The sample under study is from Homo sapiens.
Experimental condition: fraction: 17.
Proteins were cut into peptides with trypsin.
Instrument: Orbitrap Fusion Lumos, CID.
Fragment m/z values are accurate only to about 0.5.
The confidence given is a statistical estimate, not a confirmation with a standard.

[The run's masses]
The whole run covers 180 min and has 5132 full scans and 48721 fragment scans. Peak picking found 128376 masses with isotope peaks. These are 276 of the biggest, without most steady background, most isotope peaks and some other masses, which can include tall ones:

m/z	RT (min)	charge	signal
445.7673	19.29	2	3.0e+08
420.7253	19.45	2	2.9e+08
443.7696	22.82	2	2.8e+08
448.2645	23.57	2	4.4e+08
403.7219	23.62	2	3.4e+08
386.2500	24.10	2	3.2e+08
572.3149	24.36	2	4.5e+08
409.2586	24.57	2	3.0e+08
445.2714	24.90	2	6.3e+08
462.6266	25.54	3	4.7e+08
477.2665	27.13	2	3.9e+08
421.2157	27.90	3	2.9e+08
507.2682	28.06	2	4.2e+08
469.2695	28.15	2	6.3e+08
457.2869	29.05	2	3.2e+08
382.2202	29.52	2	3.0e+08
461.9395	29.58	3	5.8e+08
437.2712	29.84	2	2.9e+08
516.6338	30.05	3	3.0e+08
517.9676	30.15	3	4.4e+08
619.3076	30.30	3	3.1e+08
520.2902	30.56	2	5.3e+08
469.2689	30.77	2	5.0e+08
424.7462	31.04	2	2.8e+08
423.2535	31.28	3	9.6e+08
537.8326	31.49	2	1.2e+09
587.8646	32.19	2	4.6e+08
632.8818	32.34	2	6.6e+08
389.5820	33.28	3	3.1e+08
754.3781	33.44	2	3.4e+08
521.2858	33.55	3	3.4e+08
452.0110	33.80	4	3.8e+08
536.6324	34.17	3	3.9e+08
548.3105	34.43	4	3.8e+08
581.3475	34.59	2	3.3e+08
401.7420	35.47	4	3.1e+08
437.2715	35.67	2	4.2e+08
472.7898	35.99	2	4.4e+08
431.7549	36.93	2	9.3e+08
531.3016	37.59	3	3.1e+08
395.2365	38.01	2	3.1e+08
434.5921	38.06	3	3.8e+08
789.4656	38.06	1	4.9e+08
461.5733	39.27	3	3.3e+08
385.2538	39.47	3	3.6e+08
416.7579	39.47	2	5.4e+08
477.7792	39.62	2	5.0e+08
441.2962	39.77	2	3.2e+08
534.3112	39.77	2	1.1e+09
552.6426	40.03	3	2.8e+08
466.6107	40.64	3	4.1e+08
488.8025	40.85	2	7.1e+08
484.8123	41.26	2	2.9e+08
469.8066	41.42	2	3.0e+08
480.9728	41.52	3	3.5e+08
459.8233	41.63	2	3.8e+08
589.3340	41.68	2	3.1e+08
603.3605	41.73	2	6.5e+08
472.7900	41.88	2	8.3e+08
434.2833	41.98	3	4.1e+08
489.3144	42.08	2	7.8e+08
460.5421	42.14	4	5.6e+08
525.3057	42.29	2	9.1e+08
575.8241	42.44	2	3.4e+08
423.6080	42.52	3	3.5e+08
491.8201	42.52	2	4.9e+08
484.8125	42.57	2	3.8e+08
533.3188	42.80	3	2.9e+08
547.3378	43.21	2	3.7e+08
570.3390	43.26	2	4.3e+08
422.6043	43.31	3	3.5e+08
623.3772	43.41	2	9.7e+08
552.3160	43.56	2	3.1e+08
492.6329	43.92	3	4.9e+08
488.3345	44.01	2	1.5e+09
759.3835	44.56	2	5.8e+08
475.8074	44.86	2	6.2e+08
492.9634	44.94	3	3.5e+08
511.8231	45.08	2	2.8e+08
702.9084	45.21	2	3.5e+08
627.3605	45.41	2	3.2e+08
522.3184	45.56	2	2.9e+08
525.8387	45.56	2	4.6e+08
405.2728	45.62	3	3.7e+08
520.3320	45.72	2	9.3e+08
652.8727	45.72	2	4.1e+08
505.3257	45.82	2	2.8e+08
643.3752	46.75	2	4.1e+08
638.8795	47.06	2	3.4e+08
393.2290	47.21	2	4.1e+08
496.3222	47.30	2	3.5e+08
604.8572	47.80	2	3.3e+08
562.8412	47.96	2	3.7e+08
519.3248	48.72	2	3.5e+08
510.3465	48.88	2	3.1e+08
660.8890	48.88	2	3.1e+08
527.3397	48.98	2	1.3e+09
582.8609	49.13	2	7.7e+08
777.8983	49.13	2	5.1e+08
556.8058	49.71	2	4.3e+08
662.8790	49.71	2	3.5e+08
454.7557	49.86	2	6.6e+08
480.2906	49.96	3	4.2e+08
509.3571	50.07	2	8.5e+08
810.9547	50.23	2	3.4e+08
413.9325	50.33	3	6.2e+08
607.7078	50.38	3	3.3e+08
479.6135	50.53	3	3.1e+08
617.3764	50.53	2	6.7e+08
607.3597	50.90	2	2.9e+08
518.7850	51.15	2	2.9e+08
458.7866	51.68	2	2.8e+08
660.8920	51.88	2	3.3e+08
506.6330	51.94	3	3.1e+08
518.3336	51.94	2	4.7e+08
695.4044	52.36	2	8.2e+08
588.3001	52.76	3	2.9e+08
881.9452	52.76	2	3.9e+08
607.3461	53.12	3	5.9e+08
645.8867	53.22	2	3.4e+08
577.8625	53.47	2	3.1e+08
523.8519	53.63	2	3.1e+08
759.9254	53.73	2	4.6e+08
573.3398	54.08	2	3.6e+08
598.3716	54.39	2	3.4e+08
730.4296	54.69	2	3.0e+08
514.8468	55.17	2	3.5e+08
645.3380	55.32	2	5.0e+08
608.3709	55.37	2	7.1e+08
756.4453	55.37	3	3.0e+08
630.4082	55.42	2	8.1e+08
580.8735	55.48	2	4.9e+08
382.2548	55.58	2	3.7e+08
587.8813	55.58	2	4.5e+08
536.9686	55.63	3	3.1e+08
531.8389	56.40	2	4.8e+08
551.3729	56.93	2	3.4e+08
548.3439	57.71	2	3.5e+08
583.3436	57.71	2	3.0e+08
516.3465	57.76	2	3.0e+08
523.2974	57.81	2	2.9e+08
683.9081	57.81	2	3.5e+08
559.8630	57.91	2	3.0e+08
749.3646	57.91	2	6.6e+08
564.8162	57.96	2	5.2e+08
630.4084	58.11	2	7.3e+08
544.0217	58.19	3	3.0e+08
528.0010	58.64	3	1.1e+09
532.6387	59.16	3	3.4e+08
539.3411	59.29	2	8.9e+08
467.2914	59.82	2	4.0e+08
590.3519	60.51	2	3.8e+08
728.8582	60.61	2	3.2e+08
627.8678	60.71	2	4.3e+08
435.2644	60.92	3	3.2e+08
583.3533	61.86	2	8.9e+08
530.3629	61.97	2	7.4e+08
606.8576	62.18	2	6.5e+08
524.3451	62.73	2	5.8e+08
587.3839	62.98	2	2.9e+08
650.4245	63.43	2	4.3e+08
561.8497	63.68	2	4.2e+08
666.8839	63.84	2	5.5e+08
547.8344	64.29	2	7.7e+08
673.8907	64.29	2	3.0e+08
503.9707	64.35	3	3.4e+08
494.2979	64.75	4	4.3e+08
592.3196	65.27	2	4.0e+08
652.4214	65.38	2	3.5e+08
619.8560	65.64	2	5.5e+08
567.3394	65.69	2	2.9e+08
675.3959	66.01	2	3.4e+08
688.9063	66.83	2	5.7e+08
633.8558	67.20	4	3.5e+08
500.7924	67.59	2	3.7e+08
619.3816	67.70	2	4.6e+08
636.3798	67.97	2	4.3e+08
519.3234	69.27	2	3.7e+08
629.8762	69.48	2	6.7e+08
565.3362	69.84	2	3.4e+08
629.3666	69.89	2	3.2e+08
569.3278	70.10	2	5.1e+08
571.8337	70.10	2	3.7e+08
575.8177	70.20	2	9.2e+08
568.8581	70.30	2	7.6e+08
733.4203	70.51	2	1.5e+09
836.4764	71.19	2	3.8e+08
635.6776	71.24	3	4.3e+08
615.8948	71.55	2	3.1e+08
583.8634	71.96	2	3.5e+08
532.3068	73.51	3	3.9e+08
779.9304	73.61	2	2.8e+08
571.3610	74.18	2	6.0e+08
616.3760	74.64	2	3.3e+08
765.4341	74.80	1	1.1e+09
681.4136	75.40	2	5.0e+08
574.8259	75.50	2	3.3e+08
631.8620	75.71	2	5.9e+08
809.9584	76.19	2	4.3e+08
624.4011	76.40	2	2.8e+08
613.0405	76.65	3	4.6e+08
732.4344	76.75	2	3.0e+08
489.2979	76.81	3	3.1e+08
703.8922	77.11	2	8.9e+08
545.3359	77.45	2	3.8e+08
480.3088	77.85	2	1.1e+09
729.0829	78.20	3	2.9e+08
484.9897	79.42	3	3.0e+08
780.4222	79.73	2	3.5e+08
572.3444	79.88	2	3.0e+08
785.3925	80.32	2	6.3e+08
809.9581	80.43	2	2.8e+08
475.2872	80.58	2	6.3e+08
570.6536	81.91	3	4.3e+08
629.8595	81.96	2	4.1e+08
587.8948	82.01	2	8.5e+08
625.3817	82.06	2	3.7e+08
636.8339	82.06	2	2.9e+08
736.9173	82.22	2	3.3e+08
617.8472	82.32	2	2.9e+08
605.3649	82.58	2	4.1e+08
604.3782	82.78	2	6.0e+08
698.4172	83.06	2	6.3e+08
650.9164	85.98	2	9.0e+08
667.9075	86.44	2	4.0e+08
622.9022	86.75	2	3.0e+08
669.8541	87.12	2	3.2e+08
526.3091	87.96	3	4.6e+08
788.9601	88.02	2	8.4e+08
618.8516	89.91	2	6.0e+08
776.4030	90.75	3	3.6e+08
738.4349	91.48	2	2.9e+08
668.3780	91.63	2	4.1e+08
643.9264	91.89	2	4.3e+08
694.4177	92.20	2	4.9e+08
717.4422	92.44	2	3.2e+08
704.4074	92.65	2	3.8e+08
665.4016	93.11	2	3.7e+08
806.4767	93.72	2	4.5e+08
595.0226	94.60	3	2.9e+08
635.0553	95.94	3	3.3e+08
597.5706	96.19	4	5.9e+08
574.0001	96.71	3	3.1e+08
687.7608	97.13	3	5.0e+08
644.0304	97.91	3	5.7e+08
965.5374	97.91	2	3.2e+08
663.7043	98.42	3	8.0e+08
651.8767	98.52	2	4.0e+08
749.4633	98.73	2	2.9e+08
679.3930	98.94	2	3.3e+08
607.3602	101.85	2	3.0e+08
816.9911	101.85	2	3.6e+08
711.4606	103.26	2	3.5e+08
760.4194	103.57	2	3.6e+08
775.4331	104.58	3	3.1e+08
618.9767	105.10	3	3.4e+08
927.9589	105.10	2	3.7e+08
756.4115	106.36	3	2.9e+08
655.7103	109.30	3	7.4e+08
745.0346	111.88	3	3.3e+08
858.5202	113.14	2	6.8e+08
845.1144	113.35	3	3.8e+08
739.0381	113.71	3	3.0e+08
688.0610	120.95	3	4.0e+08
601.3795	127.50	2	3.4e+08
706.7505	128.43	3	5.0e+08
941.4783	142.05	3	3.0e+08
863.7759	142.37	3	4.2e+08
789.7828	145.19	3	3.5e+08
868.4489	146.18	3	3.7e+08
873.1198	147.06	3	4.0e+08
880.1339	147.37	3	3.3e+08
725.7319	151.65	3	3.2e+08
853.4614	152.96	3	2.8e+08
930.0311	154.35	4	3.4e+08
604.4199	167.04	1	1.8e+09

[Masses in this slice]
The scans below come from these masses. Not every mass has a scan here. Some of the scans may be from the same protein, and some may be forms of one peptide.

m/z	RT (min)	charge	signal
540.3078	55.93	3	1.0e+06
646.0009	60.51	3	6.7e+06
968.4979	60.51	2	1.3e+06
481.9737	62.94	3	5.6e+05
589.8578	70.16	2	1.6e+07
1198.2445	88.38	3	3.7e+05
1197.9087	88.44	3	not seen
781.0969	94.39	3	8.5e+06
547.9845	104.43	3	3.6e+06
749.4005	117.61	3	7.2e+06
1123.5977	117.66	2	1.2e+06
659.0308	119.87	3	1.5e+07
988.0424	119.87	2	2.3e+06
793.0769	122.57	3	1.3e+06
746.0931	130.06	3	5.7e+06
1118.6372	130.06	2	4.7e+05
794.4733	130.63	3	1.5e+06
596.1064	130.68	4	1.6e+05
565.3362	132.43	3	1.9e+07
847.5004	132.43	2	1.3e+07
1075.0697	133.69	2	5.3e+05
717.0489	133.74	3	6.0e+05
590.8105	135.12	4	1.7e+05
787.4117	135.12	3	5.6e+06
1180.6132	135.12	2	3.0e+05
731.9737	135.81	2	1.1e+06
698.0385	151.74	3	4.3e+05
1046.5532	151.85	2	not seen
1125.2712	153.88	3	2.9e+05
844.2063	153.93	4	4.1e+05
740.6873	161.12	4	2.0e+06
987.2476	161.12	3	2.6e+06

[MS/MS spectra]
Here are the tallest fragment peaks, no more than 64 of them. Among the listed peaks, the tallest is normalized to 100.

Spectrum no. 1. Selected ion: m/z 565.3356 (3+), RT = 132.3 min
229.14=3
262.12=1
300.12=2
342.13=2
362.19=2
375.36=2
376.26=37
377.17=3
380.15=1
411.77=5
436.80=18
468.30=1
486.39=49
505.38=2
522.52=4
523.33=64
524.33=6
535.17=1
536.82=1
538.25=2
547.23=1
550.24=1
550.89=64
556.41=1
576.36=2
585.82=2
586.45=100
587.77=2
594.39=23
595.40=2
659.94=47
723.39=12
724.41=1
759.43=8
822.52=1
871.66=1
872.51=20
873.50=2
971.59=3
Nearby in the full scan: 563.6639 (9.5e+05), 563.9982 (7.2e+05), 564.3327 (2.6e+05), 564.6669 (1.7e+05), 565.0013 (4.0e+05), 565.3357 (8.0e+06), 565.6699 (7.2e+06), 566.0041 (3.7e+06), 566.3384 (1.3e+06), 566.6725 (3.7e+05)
Ranked matches:
#1 [+229.1629]-DFAPVIVEAFK[+229.1629], 99%
Source protein: Regulation of nuclear pre-mRNA domain-containing protein 1A (RPRD1A, Q96P16)
Marked peaks:
376.26 y1
377.17 y1 M+1
411.77 y5²⁺
436.80 b6²⁺
486.39 b7²⁺
505.38 y2-H2O
523.33 y2
524.33 y2 M+1
550.89 b8²⁺
586.45 b9²⁺
594.39 y3
595.40 y3 M+1
659.94 b10²⁺
723.39 y4
724.41 y4 M+1
759.43 b5
822.52 y5
872.51 b6
873.50 b6 M+1
971.59 b7

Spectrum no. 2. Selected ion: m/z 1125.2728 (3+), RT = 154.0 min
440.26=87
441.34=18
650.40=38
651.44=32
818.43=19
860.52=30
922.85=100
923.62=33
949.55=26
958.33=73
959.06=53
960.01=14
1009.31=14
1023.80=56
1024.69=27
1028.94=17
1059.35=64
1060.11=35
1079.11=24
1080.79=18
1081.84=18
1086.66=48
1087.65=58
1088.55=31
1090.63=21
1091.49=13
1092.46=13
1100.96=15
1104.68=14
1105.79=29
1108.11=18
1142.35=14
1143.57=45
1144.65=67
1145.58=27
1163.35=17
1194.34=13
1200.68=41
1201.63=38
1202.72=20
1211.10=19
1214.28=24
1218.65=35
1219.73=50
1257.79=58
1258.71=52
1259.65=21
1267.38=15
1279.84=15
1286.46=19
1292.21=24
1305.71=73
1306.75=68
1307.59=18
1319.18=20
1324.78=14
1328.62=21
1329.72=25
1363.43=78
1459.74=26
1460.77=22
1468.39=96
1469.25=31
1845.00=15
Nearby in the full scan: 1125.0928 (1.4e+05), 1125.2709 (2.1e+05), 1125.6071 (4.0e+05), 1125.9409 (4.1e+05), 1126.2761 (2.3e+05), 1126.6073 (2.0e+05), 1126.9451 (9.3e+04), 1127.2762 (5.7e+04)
Ranked matches:
#1 [+229.1629]-LLTFQGSELSPELQAAMAGGGPEPLPLPPAR, 90%
Source protein: Caskin-2 (CASKIN2, Q8WXE0)
Marked peaks:
440.26 y4
441.34 y4 M+1
650.40 y6
860.52 y8
922.85 b15²⁺
958.33 b16²⁺
1023.80 b17²⁺
1059.35 b18²⁺
1086.66 y10
1087.65 b19²⁺
1143.57 y11
1144.65 b21²⁺
1200.68 y12
1201.63 y12 M+1
1218.65 b9
1257.79 y13 or b23²⁺
1305.71 b10
1306.75 b10 M+1
1328.62 y14
1459.74 y15 or y29²⁺

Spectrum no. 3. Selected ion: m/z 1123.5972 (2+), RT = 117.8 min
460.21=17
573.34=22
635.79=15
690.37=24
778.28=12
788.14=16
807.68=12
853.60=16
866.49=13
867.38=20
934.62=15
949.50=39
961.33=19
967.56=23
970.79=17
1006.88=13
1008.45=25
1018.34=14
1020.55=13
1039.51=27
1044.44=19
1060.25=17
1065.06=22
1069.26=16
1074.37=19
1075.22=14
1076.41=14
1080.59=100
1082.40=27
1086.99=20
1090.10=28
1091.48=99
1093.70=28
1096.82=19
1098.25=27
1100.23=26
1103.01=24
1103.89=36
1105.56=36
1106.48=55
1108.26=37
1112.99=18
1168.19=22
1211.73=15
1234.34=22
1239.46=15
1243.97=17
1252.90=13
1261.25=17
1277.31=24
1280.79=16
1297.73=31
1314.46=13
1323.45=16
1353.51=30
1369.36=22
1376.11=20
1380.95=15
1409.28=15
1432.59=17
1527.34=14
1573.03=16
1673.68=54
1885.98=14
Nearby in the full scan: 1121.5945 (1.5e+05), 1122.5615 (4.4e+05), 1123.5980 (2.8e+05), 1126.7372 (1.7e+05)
Ranked matches:
#1 [+229.1629]-MVIPALIQSDSGDSIEVSR, 90%
Source protein: HEAT repeat-containing protein 1 (HEATR1, Q9H583)
Marked peaks:
460.21 b2
573.34 b3
690.37 y6
949.50 y9
967.56 b7
1280.79 b10-NH3
1297.73 b10
1673.68 y16
1885.98 y18 or b16

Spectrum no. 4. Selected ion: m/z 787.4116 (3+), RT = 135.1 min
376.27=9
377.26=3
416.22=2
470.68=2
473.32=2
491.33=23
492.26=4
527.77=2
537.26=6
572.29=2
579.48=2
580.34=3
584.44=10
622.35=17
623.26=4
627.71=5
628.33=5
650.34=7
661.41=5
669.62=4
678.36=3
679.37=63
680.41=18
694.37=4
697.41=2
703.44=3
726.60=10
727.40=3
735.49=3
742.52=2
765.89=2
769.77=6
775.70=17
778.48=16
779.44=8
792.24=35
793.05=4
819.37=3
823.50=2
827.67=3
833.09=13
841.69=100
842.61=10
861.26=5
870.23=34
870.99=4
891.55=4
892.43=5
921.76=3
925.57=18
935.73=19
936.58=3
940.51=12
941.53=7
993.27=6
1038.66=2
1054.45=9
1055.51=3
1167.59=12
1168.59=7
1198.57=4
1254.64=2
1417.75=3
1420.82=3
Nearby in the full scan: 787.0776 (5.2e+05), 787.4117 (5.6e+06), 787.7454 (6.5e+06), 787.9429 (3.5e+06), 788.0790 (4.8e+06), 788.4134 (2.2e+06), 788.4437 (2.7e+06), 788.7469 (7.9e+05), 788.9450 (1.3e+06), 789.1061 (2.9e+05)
Ranked matches:
#1 [+229.1629]-DYADFVNLSTNLVGMDK[+229.1629], 99%
Source protein: Conserved oligomeric Golgi complex subunit 2 (COG2, Q14746)
Marked peaks:
376.27 y1
377.26 y1 M+1
473.32 y2-H2O
491.33 y2
492.26 y2 M+1
584.44 b8²⁺
622.35 y3
623.26 y3 M+1
661.41 y4-H2O
678.36 b10²⁺
679.37 y4
680.41 y4 M+1
694.37 b4
726.60 b11-H2O²⁺
735.49 b11²⁺
778.48 y5
779.44 y5 M+1
792.24 b12²⁺
841.69 b13²⁺
870.23 b14²⁺
935.73 b15²⁺
940.51 b6
941.53 b6 M+1
1054.45 b7
1055.51 b7 M+1
1167.59 b8
1168.59 b8 M+1
1254.64 b9
1420.82 y11

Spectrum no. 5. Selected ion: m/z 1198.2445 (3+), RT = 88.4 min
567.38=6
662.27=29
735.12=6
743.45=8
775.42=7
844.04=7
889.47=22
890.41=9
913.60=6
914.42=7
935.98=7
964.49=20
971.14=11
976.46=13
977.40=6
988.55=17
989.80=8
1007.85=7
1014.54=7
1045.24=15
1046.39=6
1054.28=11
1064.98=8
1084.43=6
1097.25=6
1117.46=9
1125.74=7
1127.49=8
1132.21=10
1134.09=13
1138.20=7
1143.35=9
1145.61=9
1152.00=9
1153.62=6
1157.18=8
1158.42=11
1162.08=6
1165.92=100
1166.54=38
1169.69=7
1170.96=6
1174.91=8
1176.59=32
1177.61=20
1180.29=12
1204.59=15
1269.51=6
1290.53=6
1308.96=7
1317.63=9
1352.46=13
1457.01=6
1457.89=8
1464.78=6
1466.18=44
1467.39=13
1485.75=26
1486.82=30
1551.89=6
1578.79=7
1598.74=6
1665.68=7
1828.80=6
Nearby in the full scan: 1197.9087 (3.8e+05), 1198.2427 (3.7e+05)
Ranked matches:
#1 [+229.1629]-SENC[+57.0215]QQSINSSNSGPSSLPALSEVNIGNSQTR selected as M+1, 95%
Source protein: Exophilin-5 (EXPH5, Q8NEV8)
Marked peaks:
662.27 y6
743.45 y14²⁺
775.42 y7
889.47 y8
890.41 y8 M+1
935.98 y18²⁺
964.49 y19²⁺
976.46 b6
977.40 b6 M+1
988.55 y9
1045.24 b18-H2O²⁺
1054.28 b18²⁺
1064.98 y21²⁺
1117.46 y10
1138.20 b20²⁺
1152.00 y23²⁺
1176.59 b8
1177.61 b8 M+1
1204.59 y11
1290.53 b9
1317.63 y12
1352.46 b24²⁺
1464.78 b11
1466.18 b26²⁺
1485.75 y14
1578.79 b12
1598.74 y15
1665.68 b13

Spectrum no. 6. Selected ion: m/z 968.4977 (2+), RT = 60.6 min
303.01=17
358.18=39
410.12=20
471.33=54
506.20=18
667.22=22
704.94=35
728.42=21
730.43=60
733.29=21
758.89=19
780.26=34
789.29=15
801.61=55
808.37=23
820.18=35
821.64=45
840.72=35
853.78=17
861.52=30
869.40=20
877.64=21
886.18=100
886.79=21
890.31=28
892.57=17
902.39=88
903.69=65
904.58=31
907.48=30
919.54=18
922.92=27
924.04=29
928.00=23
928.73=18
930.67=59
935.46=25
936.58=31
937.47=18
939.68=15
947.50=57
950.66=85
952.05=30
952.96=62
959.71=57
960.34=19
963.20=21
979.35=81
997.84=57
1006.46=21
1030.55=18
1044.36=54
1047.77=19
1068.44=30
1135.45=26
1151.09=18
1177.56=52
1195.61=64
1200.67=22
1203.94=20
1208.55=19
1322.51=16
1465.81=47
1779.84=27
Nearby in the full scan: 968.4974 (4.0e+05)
Ranked matches:
#1 [+229.1629]-QLPC[+57.0215]YDEAPQEK[+229.1629], 99%
Source protein: Maestro heat-like repeat-containing protein family member 1 (MROH1, Q8NDA8)
Marked peaks:
358.18 b1
471.33 b2
728.42 b4
730.43 y4
733.29 y10²⁺
801.61 y5
930.67 y6
959.71 precursor-H2O²⁺
1006.46 b6
1135.45 b7
1208.55 y8
1465.81 y10

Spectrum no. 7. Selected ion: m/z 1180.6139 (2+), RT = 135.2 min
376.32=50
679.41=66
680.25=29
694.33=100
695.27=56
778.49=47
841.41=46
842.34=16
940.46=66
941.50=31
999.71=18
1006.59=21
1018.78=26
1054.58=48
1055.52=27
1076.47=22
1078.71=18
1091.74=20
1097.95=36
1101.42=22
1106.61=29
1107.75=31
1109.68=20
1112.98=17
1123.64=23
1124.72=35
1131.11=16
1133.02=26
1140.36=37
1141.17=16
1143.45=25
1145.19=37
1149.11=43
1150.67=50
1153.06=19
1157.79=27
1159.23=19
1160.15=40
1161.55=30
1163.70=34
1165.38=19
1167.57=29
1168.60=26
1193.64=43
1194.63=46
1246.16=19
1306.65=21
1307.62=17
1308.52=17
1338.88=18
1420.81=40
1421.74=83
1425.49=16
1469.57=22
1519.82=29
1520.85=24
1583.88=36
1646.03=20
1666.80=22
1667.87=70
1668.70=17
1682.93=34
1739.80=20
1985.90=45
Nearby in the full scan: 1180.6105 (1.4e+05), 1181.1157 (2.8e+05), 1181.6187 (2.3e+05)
The same neutral mass as scan 4, in a different charge state and at about the same time. Shared peaks include that scan's b4, b6, b7, b8, y1, y4, y5 and y11.
Ranked matches:
#1 [+229.1629]-DYADFVNLSTNLVGMDK[+229.1629], 99%
Source protein: Conserved oligomeric Golgi complex subunit 2 (COG2, Q14746)
Marked peaks:
376.32 y1
679.41 y4
680.25 y4 M+1
694.33 b4
695.27 b4 M+1
778.49 y5
841.41 b5
842.34 b5 M+1
940.46 b6
941.50 b6 M+1
999.71 y16-H2O²⁺
1054.58 b7
1055.52 b7 M+1
1106.61 y8
1167.57 b8
1168.60 b8 M+1
1193.64 y9
1306.65 y10
1307.62 y10 M+1
1420.81 y11
1519.82 y12
1520.85 y12 M+1
1666.80 y13

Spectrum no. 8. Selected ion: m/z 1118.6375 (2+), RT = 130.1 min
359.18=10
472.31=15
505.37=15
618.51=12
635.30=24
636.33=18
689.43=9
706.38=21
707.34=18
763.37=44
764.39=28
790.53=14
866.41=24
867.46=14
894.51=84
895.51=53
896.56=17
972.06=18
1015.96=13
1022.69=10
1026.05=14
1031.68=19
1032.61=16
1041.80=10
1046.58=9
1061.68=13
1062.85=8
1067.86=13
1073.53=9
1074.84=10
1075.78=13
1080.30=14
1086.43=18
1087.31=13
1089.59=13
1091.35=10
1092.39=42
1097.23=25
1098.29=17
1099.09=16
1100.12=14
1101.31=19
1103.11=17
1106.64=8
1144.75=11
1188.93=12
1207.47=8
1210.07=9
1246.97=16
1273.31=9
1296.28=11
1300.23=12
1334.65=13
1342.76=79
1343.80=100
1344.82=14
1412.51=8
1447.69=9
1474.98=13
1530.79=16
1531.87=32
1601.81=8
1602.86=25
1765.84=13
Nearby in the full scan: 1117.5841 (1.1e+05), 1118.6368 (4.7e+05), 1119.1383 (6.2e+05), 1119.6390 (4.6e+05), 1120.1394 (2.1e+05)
Ranked matches:
#1 [+229.1629]-ELYAGMPTIQITALEK[+229.1629], 99%
Source protein: HEAT repeat-containing protein 1 (HEATR1, Q9H583)
Marked peaks:
359.18 b1
472.31 b2
505.37 y2
635.30 b3
689.43 y4
706.38 b4
763.37 b5
790.53 y5
866.41 a6
894.51 b6
895.51 b6 M+1
1031.68 y7
1092.39 b8
1144.75 y8
1342.76 y10
1530.79 y12
1601.81 y13 or b13-NH3

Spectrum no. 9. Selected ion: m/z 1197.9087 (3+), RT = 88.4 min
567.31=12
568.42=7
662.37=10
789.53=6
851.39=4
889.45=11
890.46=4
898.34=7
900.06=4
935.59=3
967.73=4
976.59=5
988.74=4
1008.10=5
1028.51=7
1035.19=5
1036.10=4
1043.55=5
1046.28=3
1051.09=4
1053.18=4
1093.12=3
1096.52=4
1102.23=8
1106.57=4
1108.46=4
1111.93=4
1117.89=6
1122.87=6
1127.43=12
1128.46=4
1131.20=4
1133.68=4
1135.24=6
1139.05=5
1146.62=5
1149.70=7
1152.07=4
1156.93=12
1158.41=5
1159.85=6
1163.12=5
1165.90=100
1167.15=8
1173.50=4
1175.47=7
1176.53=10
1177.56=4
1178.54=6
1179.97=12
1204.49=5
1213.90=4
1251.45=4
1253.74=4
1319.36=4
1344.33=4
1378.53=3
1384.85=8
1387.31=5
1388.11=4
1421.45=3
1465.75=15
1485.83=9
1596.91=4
Ranked matches:
#1 [+229.1629]-SENC[+57.0215]QQSINSSNSGPSSLPALSEVNIGNSQTR, 90%
Source protein: Exophilin-5 (EXPH5, Q8NEV8)
Marked peaks:
662.37 y6
889.45 y8
890.46 y8 M+1
935.59 y18²⁺
976.59 b6
1176.53 b8
1177.56 b8 M+1
1465.75 b26²⁺
1485.83 y14

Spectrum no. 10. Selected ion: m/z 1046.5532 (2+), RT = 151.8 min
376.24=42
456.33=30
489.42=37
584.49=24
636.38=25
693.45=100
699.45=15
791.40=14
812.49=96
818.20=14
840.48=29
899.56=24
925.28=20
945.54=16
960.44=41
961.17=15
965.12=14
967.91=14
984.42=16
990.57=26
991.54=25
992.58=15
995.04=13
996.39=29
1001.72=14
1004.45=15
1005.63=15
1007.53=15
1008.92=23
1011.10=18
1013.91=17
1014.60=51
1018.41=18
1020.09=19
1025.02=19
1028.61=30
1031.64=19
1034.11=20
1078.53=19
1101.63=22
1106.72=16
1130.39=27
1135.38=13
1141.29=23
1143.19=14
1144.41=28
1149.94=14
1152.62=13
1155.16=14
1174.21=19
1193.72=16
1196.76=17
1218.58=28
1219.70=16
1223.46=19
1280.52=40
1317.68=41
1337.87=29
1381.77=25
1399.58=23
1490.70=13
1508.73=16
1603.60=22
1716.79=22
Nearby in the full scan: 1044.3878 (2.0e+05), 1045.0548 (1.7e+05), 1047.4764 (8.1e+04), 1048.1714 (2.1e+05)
Ranked matches:
#1 [+229.1629]-IIQDLSDSC[+47.9847]FGFLK[+229.1629], 90%
Source protein: Conserved oligomeric Golgi complex subunit 2 (COG2, Q14746)
Marked peaks:
376.24 y1
456.33 b2
489.42 y2
584.49 b3
636.38 y3
693.45 y4
699.45 b4
812.49 b5
840.48 y5
899.56 b6
991.54 y6
992.58 y6 M+1
1014.60 b7
1078.53 y7
1101.63 b8
1280.52 y9
1399.58 b10
1490.70 y11-H2O
1508.73 y11
1603.60 b12
1716.79 b13

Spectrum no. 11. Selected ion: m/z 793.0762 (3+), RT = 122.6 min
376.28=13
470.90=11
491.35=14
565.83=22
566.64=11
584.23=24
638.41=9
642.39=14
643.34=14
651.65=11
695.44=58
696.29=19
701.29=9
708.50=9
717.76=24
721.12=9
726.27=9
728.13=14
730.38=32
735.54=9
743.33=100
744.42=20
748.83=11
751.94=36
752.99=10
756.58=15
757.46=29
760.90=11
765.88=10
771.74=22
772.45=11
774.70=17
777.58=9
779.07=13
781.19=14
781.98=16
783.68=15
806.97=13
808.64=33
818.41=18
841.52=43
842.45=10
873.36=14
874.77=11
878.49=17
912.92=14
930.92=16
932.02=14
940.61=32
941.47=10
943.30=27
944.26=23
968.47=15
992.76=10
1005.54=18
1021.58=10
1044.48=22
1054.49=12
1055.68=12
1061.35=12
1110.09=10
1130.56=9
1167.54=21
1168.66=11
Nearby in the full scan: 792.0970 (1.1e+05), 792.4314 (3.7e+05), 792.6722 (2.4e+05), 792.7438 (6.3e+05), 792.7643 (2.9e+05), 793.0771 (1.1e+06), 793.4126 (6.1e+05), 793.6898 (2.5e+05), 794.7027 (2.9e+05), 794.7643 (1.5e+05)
Ranked matches:
#1 [+229.1629]-DYADFVNLSTNLVGM[+15.9949]DK[+229.1629] selected as M+1, 90%
Source protein: Conserved oligomeric Golgi complex subunit 2 (COG2, Q14746)
Marked peaks:
376.28 y1
491.35 y2
638.41 y3
695.44 y4
696.29 y4 M+1
735.54 b11²⁺
841.52 b5 or b13²⁺
940.61 b6
941.47 b6 M+1
1021.58 y7
1054.49 b7
1167.54 b8
1168.66 b8 M+1

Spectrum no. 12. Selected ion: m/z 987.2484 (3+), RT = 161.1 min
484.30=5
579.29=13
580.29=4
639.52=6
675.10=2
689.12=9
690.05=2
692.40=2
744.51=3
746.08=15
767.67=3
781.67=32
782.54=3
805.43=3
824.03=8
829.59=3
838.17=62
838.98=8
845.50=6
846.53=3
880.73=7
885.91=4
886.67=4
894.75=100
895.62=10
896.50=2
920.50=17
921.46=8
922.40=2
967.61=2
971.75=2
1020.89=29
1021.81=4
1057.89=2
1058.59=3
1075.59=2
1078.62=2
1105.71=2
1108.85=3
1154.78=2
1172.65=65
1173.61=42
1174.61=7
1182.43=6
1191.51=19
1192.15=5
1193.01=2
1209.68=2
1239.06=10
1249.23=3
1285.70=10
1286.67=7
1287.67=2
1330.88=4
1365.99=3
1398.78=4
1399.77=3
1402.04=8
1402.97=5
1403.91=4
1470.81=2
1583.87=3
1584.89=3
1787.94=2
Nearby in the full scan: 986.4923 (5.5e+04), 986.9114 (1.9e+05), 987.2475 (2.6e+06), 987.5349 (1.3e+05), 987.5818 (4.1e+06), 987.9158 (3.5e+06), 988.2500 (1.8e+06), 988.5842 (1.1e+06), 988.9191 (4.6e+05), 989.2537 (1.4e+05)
Ranked matches:
#1 [+229.1629]-AYDLLDK[+229.1629]VNALLPTETFIPVIR, 99%
Source protein: HEAT repeat-containing protein 1 (HEATR1, Q9H583)
Marked peaks:
484.30 y4
579.29 b3
580.29 b3 M+1
639.52 b7²⁺
689.12 b8²⁺
692.40 b4
744.51 y6
746.08 b9²⁺
781.67 b10²⁺
805.43 b5
838.17 b11²⁺
845.50 y7
846.53 y7 M+1
894.75 b12²⁺
920.50 b6
921.46 b6 M+1
1020.89 y16²⁺
1075.59 y9
1108.85 b16²⁺
1172.65 y10
1173.61 y10 M+1
1191.51 y19²⁺
1239.06 b18²⁺
1285.70 y11
1286.67 y11 M+1
1398.78 y12
1399.77 y12 M+1
1583.87 y14
1584.89 y14 M+1
1787.94 b12

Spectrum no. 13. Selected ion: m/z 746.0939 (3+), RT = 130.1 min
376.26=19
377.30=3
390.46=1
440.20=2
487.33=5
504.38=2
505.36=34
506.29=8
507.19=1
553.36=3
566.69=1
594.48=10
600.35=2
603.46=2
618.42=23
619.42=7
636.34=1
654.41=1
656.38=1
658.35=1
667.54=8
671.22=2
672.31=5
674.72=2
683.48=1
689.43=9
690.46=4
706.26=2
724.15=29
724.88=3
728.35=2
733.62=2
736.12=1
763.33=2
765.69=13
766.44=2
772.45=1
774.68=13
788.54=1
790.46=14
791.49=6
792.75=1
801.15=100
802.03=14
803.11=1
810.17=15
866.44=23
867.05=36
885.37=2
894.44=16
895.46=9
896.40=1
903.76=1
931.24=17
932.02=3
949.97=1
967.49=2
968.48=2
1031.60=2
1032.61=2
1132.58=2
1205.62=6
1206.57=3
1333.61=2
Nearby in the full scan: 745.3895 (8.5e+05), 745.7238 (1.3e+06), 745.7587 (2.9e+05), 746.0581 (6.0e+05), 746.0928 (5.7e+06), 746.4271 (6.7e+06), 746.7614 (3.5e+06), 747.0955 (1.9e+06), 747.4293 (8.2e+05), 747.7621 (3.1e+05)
Same neutral mass as scan 8, in a different charge state and at about the same time. Shared peaks include scan 8's b6, y2, y4, y5 and y7.
Ranked matches:
#1 [+229.1629]-ELYAGMPTIQITALEK[+229.1629], 99%
Source protein: HEAT repeat-containing protein 1 (HEATR1, Q9H583)
Marked peaks:
376.26 y1
377.30 y1 M+1
487.33 y2-H2O
505.36 y2
506.29 y2 M+1
594.48 b9-H2O²⁺
603.46 b9²⁺
618.42 y3
619.42 y3 M+1
667.54 b10²⁺
689.43 y4
690.46 y4 M+1
724.15 b11²⁺
728.35 y11-H2O²⁺
765.69 b12-H2O²⁺ or y12²⁺
774.68 b12²⁺
790.46 y5
791.49 y5 M+1
801.15 b13-H2O²⁺ or y13²⁺
810.17 b13²⁺
866.44 b14²⁺ or a6
894.44 b6
895.46 b6 M+1
931.24 b15²⁺ or y15-NH3²⁺
1031.60 y7
1032.61 y7 M+1
1205.62 b9
1206.57 b9 M+1

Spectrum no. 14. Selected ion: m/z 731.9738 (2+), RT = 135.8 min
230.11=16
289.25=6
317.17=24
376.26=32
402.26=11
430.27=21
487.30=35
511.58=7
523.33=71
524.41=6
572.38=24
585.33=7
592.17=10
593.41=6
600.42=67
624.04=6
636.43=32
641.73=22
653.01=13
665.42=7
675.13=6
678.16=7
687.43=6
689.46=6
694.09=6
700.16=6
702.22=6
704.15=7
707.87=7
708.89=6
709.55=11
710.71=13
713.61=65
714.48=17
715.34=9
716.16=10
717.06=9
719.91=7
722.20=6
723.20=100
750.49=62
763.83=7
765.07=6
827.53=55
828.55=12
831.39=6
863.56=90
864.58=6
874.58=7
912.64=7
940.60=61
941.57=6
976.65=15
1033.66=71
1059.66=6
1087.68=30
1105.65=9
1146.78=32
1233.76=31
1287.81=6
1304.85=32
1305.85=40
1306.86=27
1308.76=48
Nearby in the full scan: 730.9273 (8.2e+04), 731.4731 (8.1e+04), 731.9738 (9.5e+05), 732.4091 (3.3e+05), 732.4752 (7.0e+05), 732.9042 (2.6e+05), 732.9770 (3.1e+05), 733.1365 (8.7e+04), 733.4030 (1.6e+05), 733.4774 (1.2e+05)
Ranked matches:
#1 [+229.1629]-SIGILNIFK[+229.1629], 99%
Source protein: Maestro heat-like repeat-containing protein family member 1 (MROH1, Q8NDA8)
Marked peaks:
289.25 a1
317.17 b1
376.26 y1
402.26 a2
430.27 b2
487.30 b3
523.33 y2
524.41 y2 M+1
572.38 a4
600.42 b4
636.43 y3
713.61 b5
714.48 b5 M+1
723.20 precursor-H2O²⁺
750.49 y4
827.53 b6
828.55 b6 M+1
863.56 y5
864.58 y5 M+1
912.64 a7
940.60 b7
941.57 b7 M+1
976.65 y6
1033.66 y7
1059.66 a8
1087.68 b8
1146.78 y8

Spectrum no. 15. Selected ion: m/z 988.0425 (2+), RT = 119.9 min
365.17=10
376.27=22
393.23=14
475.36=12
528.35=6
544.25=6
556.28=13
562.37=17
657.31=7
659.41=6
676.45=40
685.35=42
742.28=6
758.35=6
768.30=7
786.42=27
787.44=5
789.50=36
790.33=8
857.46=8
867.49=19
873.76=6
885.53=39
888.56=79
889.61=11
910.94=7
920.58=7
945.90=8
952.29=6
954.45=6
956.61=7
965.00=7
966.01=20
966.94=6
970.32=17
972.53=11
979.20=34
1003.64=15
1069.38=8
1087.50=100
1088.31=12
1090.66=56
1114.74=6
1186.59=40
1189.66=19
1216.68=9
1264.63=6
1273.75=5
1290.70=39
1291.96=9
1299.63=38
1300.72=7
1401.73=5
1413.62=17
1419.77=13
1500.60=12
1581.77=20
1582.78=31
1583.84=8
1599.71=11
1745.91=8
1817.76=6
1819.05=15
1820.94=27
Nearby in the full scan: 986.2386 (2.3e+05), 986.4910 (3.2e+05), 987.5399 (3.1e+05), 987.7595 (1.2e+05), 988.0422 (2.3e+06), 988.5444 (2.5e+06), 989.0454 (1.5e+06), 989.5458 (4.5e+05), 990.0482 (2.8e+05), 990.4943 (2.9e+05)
Ranked matches:
#1 [+229.1629]-YYETVSDVLNSVK[+229.1629], 99%
Source protein: Conserved oligomeric Golgi complex subunit 2 (COG2, Q14746)
Marked peaks:
365.17 a1
376.27 y1
393.23 b1
475.36 y2
528.35 a2
556.28 b2
562.37 y3
657.31 a3
659.41 y4-NH3
676.45 y4
685.35 b3
758.35 a4
768.30 b4-H2O
786.42 b4
787.44 b4 M+1
789.50 y5
790.33 y5 M+1
857.46 a5
867.49 b5-H2O
885.53 b5
888.56 y6
889.61 y6 M+1
954.45 b6-H2O
972.53 b6
979.20 precursor-H2O²⁺
1003.64 y7
1069.38 b7-H2O
1087.50 b7
1088.31 b7 M+1
1090.66 y8
1186.59 b8
1189.66 y9
1273.75 y10-NH3
1290.70 y10
1299.63 b9
1300.72 b9 M+1
1401.73 y11-H2O
1413.62 b10
1419.77 y11
1500.60 b11
1581.77 b12-H2O
1582.78 y12
1583.84 y12 M+1
1599.71 b12

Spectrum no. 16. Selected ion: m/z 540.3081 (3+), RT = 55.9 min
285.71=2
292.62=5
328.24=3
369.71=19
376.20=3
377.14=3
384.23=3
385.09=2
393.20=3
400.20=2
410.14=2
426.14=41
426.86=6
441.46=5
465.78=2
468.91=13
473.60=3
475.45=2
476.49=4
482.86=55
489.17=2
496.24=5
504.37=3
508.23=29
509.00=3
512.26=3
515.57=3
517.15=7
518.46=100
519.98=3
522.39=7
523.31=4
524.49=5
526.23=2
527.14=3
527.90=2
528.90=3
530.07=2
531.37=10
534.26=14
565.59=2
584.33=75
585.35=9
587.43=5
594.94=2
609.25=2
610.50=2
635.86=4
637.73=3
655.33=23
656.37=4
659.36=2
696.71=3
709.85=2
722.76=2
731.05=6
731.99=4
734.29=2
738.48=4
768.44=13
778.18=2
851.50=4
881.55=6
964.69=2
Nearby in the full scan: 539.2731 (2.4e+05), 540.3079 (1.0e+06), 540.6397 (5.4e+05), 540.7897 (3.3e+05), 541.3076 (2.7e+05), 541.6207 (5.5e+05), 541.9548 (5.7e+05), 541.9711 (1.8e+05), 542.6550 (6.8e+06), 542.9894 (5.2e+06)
Ranked matches:
#1 [+229.1629]-EHIEIIAPSPQR, 99%
Source protein: Eukaryotic translation initiation factor 2-alpha kinase 3 (EIF2AK3, Q9NZJ5)
Marked peaks:
328.24 y6²⁺
369.71 b4²⁺
400.20 y3
426.14 b5²⁺
441.46 y8²⁺
482.86 b6²⁺
496.24 b2
518.46 b7²⁺
534.26 precursor-H2O³⁺
584.33 y5
585.35 y5 M+1
610.50 b9²⁺
655.33 y6
656.37 y6 M+1
738.48 b4
768.44 y7
851.50 b5
881.55 y8
964.69 b6

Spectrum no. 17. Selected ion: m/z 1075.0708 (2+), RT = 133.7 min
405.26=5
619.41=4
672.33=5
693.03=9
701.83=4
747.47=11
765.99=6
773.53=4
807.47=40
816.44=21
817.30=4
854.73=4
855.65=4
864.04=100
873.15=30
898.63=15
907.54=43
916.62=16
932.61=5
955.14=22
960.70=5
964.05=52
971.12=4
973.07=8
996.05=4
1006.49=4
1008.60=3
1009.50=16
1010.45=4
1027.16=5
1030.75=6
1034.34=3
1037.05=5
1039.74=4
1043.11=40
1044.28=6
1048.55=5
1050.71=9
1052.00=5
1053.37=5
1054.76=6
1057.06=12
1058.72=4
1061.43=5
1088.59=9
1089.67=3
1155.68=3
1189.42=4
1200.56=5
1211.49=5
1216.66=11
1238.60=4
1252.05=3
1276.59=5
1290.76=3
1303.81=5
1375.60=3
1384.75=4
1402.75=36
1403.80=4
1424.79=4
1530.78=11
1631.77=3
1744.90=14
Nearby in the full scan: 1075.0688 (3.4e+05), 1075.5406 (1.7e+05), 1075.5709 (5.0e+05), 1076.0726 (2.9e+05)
Ranked matches:
#1 [+229.1629]-LSELSNSQQSVQTLSLW, 99%
Source protein: Regulation of nuclear pre-mRNA domain-containing protein 1A (RPRD1A, Q96P16) (or a close relative)
Marked peaks:
405.26 y3
619.41 y5
672.33 b4
747.47 y6
932.61 a7
1061.43 y9
1088.59 b8
1089.67 b8 M+1
1216.66 b9
1276.59 y11
1303.81 b10
1384.75 b11-H2O
1402.75 b11
1403.80 b11 M+1
1530.78 b12
1631.77 b13
1744.90 b14

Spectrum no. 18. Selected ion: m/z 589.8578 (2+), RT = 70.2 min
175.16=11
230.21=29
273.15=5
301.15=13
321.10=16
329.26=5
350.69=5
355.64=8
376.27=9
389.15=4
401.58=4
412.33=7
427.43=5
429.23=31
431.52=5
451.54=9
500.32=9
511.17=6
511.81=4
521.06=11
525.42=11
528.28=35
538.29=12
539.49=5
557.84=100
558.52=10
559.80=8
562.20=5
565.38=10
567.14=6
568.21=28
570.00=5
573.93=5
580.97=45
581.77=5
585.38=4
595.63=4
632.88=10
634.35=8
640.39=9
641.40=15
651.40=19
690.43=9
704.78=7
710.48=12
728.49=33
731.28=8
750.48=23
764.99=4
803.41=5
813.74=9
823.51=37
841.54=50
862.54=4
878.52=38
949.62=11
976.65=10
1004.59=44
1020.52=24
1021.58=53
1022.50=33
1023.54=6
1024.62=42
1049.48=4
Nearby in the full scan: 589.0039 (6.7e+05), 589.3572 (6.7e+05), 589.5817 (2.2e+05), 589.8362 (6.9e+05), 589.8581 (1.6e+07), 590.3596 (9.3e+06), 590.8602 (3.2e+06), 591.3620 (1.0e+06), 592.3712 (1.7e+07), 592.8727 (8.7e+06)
Ranked matches:
#1 [+229.1629]-AQVLSLYR, 99%
Source protein: LYR motif-containing protein 4 (LYRM4, Q9HD34)
Marked peaks:
175.16 y1
273.15 a1
301.15 b1
321.10 y2-NH3
412.33 b2-NH3
429.23 b2
500.32 a3
511.17 b3-NH3
528.28 b3
538.29 y4
580.97 precursor-H2O²⁺
634.35 y5-NH3
641.40 b4
651.40 y5
710.48 b5-H2O
728.49 b5
750.48 y6
823.51 b6-H2O
841.54 b6
878.52 y7
1004.59 b7

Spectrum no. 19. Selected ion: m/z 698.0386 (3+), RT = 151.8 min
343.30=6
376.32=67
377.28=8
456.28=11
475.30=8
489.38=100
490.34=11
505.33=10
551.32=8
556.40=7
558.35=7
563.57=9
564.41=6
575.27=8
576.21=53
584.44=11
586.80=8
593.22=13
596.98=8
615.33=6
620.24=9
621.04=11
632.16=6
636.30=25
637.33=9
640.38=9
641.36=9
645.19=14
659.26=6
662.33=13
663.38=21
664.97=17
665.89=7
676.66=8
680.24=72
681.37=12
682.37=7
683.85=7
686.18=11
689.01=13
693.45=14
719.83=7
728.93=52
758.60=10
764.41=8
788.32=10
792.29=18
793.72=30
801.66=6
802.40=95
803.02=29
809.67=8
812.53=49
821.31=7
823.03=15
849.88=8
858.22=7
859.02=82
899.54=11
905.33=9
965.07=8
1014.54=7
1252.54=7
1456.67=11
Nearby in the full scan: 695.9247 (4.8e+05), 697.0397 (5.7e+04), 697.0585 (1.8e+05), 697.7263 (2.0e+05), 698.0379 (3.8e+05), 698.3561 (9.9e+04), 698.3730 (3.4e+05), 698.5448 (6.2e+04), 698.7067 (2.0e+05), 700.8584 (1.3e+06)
The same neutral mass as scan 10, in a different charge state and at about the same time. The peaks in common include scan 10's b3, b5, b6, b7, y1, y2, y3 and y4.
Ranked matches:
#1 [+229.1629]-IIQDLSDSC[+47.9847]FGFLK[+229.1629], 85%
Source protein: Conserved oligomeric Golgi complex subunit 2 (COG2, Q14746)
Marked peaks:
343.30 b1
376.32 y1
377.28 y1 M+1
456.28 b2
489.38 y2
490.34 y2 M+1
551.32 b8²⁺
556.40 a3
584.44 b3
636.30 y3
637.33 y3 M+1
693.45 y4
719.83 b11-H2O²⁺
728.93 b11²⁺
802.40 b12²⁺
812.53 b5
849.88 b13-H2O²⁺
859.02 b13²⁺
899.54 b6
1014.54 b7
1252.54 b9
1456.67 b11

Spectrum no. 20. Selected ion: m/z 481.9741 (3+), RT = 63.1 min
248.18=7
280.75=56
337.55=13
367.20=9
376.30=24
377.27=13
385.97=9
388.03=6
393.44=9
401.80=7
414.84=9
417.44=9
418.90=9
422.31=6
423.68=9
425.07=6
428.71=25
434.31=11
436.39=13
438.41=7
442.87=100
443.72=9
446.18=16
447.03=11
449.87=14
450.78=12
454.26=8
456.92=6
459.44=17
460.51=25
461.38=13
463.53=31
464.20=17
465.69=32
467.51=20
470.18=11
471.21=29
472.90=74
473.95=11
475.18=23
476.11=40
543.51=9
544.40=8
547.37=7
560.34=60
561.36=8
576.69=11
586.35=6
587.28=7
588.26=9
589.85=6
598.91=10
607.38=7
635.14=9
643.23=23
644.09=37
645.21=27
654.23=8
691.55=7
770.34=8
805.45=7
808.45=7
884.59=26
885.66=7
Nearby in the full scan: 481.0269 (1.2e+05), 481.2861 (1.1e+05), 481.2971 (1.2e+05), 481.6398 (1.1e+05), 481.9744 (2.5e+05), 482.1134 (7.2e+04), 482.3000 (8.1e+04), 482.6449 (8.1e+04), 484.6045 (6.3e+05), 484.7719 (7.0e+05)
Ranked matches:
#1 [+229.1629]-HLPPPLPSK[+229.1629], 98%
Source protein: Dedicator of cytokinesis protein 1 (DOCK1, Q14185)
Marked peaks:
280.75 y3²⁺
337.55 y4²⁺ or b4²⁺
367.20 b1
376.30 y1
385.97 y5²⁺
442.87 b6²⁺
463.53 y2
476.11 precursor-H2O³⁺
560.34 y3
561.36 y3 M+1
770.34 y5
884.59 b6
885.66 b6 M+1

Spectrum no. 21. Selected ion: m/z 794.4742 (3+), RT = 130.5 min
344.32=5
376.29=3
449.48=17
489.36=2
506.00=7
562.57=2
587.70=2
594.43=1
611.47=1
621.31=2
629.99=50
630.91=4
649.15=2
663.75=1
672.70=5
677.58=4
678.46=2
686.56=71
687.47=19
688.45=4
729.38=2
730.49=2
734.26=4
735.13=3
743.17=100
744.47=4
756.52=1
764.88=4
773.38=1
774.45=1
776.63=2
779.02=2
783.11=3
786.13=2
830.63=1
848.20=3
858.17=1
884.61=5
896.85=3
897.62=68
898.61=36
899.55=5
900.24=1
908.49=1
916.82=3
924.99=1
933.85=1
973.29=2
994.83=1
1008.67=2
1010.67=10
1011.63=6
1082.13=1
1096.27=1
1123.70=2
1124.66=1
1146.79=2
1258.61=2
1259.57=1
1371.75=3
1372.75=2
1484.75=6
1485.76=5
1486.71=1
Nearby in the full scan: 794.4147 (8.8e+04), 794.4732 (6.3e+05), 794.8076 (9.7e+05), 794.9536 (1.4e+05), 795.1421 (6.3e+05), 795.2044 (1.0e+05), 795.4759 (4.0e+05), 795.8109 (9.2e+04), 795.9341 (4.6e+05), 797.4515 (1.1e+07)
Ranked matches:
#1 [+229.1629]-ALESVTNENAIIPLPTIK[+229.1629], 99%
Source protein: Eukaryotic translation initiation factor 2-alpha kinase 3 (EIF2AK3, Q9NZJ5)
Marked peaks:
344.32 y4²⁺
376.29 y1
449.48 y6²⁺
506.00 y7²⁺
629.99 b10²⁺
677.58 b11-H2O²⁺
686.56 b11²⁺
687.47 y4
688.45 y4 M+1
729.38 b5
743.17 b12²⁺
848.20 b14²⁺
897.62 y6
898.61 y6 M+1
1010.67 y7
1011.63 y7 M+1
1123.70 y8
1124.66 y8 M+1
1258.61 b10
1259.57 b10 M+1
1371.75 b11
1372.75 b11 M+1
1484.75 b12
1485.76 b12 M+1

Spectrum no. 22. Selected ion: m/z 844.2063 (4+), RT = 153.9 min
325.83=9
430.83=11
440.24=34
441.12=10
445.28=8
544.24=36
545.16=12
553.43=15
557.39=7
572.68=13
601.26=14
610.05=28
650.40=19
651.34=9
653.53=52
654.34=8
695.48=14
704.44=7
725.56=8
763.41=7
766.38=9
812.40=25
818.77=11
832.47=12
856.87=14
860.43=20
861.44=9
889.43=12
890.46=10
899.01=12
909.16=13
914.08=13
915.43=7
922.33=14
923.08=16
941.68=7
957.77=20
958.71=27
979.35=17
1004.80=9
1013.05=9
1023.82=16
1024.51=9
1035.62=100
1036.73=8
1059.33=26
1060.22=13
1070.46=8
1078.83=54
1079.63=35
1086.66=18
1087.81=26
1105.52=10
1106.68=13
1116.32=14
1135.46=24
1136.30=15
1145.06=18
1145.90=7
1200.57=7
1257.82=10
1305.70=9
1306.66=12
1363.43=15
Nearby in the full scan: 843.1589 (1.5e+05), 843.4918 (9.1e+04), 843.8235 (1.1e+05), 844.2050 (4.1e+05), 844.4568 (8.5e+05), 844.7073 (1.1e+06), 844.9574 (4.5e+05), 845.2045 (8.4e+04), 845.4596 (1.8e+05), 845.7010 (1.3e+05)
Same neutral mass as scan 2, in a different charge state and at about the same time. Shared peaks include that scan's b18²⁺, b19²⁺, b21²⁺, y4, y6, y8, y10 and y12.
Ranked matches:
#1 [+229.1629]-LLTFQGSELSPELQAAMAGGGPEPLPLPPAR, 99%
Source protein: Caskin-2 (CASKIN2, Q8WXE0)
Marked peaks:
325.83 y6²⁺
430.83 y8²⁺
440.24 y4
441.12 y4 M+1
553.43 y5
557.39 b3
650.40 y6
651.34 y6 M+1
653.53 b10²⁺
704.44 b4
763.41 y7
766.38 y16²⁺ or b12²⁺
832.47 b5
860.43 y8
861.44 y8 M+1
889.43 b6
922.33 y19²⁺ or b15²⁺
1023.82 b17²⁺
1059.33 b18²⁺
1078.83 y22²⁺
1086.66 y10
1087.81 b19²⁺
1105.52 b8
1116.32 b20²⁺
1145.06 b21²⁺
1200.57 y12
1257.82 b23²⁺ or y13
1305.70 b10
1306.66 b24²⁺

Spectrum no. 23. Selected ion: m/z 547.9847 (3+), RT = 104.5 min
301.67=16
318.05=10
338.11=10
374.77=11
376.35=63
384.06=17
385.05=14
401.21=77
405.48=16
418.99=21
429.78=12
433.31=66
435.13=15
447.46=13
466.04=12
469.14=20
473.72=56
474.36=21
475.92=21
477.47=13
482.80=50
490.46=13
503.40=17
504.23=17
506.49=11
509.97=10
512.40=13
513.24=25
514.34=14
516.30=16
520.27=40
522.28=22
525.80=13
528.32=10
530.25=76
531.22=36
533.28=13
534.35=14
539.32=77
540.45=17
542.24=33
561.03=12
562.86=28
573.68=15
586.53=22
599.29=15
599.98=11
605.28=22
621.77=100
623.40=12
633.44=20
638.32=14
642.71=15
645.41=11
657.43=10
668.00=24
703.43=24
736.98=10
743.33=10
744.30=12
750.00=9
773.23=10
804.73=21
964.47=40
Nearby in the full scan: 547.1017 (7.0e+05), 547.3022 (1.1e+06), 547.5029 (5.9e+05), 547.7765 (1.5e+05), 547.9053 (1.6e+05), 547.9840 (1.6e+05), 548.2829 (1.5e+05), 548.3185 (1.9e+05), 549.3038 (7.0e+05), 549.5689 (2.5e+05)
Ranked matches: no reliable match

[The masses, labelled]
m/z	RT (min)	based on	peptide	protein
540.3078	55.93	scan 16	[+229.1629]-EHIEIIAPSPQR	EIF2AK3
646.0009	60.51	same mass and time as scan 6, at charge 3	[+229.1629]-QLPC[+57.0215]YDEAPQEK[+229.1629]	MROH1
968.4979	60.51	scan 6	[+229.1629]-QLPC[+57.0215]YDEAPQEK[+229.1629]	MROH1
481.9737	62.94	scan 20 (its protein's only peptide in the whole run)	[+229.1629]-HLPPPLPSK[+229.1629]	DOCK1 (rests on one peptide)
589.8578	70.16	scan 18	[+229.1629]-AQVLSLYR	LYRM4
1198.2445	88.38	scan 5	[+229.1629]-SENC[+57.0215]QQSINSSNSGPSSLPALSEVNIGNSQTR selected as M+1	EXPH5
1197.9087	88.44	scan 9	[+229.1629]-SENC[+57.0215]QQSINSSNSGPSSLPALSEVNIGNSQTR	EXPH5
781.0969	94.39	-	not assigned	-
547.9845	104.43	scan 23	not assigned	-
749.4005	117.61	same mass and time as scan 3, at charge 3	[+229.1629]-MVIPALIQSDSGDSIEVSR	HEATR1
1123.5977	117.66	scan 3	[+229.1629]-MVIPALIQSDSGDSIEVSR	HEATR1
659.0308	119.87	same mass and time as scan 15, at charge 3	[+229.1629]-YYETVSDVLNSVK[+229.1629]	COG2
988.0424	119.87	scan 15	[+229.1629]-YYETVSDVLNSVK[+229.1629]	COG2
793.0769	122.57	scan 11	[+229.1629]-DYADFVNLSTNLVGM[+15.9949]DK[+229.1629] selected as M+1	COG2
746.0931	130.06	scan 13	[+229.1629]-ELYAGMPTIQITALEK[+229.1629]	HEATR1
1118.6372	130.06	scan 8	[+229.1629]-ELYAGMPTIQITALEK[+229.1629]	HEATR1
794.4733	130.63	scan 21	[+229.1629]-ALESVTNENAIIPLPTIK[+229.1629]	EIF2AK3
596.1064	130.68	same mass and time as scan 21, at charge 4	[+229.1629]-ALESVTNENAIIPLPTIK[+229.1629]	EIF2AK3
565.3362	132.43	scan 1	[+229.1629]-DFAPVIVEAFK[+229.1629]	RPRD1A
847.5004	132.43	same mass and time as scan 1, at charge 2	[+229.1629]-DFAPVIVEAFK[+229.1629]	RPRD1A
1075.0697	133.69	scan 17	[+229.1629]-LSELSNSQQSVQTLSLW	RPRD1A (or a close relative)
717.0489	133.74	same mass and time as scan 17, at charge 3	[+229.1629]-LSELSNSQQSVQTLSLW	RPRD1A (or a close relative)
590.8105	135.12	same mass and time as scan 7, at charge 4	[+229.1629]-DYADFVNLSTNLVGMDK[+229.1629]	COG2
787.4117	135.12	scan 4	[+229.1629]-DYADFVNLSTNLVGMDK[+229.1629]	COG2
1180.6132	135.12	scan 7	[+229.1629]-DYADFVNLSTNLVGMDK[+229.1629]	COG2
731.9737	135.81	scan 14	[+229.1629]-SIGILNIFK[+229.1629]	MROH1
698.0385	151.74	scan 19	[+229.1629]-IIQDLSDSC[+47.9847]FGFLK[+229.1629]	COG2
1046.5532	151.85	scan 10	[+229.1629]-IIQDLSDSC[+47.9847]FGFLK[+229.1629]	COG2
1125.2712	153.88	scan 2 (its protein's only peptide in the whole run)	[+229.1629]-LLTFQGSELSPELQAAMAGGGPEPLPLPPAR	CASKIN2 (rests on one peptide)
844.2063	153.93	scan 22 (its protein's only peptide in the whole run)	[+229.1629]-LLTFQGSELSPELQAAMAGGGPEPLPLPPAR	CASKIN2 (rests on one peptide)
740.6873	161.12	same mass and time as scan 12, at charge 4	[+229.1629]-AYDLLDK[+229.1629]VNALLPTETFIPVIR	HEATR1
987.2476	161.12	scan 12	[+229.1629]-AYDLLDK[+229.1629]VNALLPTETFIPVIR	HEATR1

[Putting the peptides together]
- Scans 1 and 17: 2 peptides of Regulation of nuclear pre-mRNA domain-containing protein 1A (RPRD1A, Q96P16). These scans cover residues 13-29 and 80-90 of its 312 residues. 1 of the peptides could also come from a close relative.
- Scans 3, 8, 12 and 13: 3 peptides of HEAT repeat-containing protein 1 (HEATR1, Q9H583). These scans cover residues 1094-1109, 1352-1370 and 1584-1605 of its 2144 residues.
- Scans 4, 7, 10, 11, 15 and 19: 3 peptides of Conserved oligomeric Golgi complex subunit 2 (COG2, Q14746). These scans cover residues 67-83, 571-584 and 646-658 of its 738 residues.
- Scans 6 and 14: 2 peptides of Maestro heat-like repeat-containing protein family member 1 (MROH1, Q8NDA8). These scans cover residues 634-645 and 718-726 of its 1641 residues.
- Scans 16 and 21: 2 peptides of Eukaryotic translation initiation factor 2-alpha kinase 3 (EIF2AK3, Q9NZJ5). These scans cover residues 413-430 and 707-718 of its 1116 residues.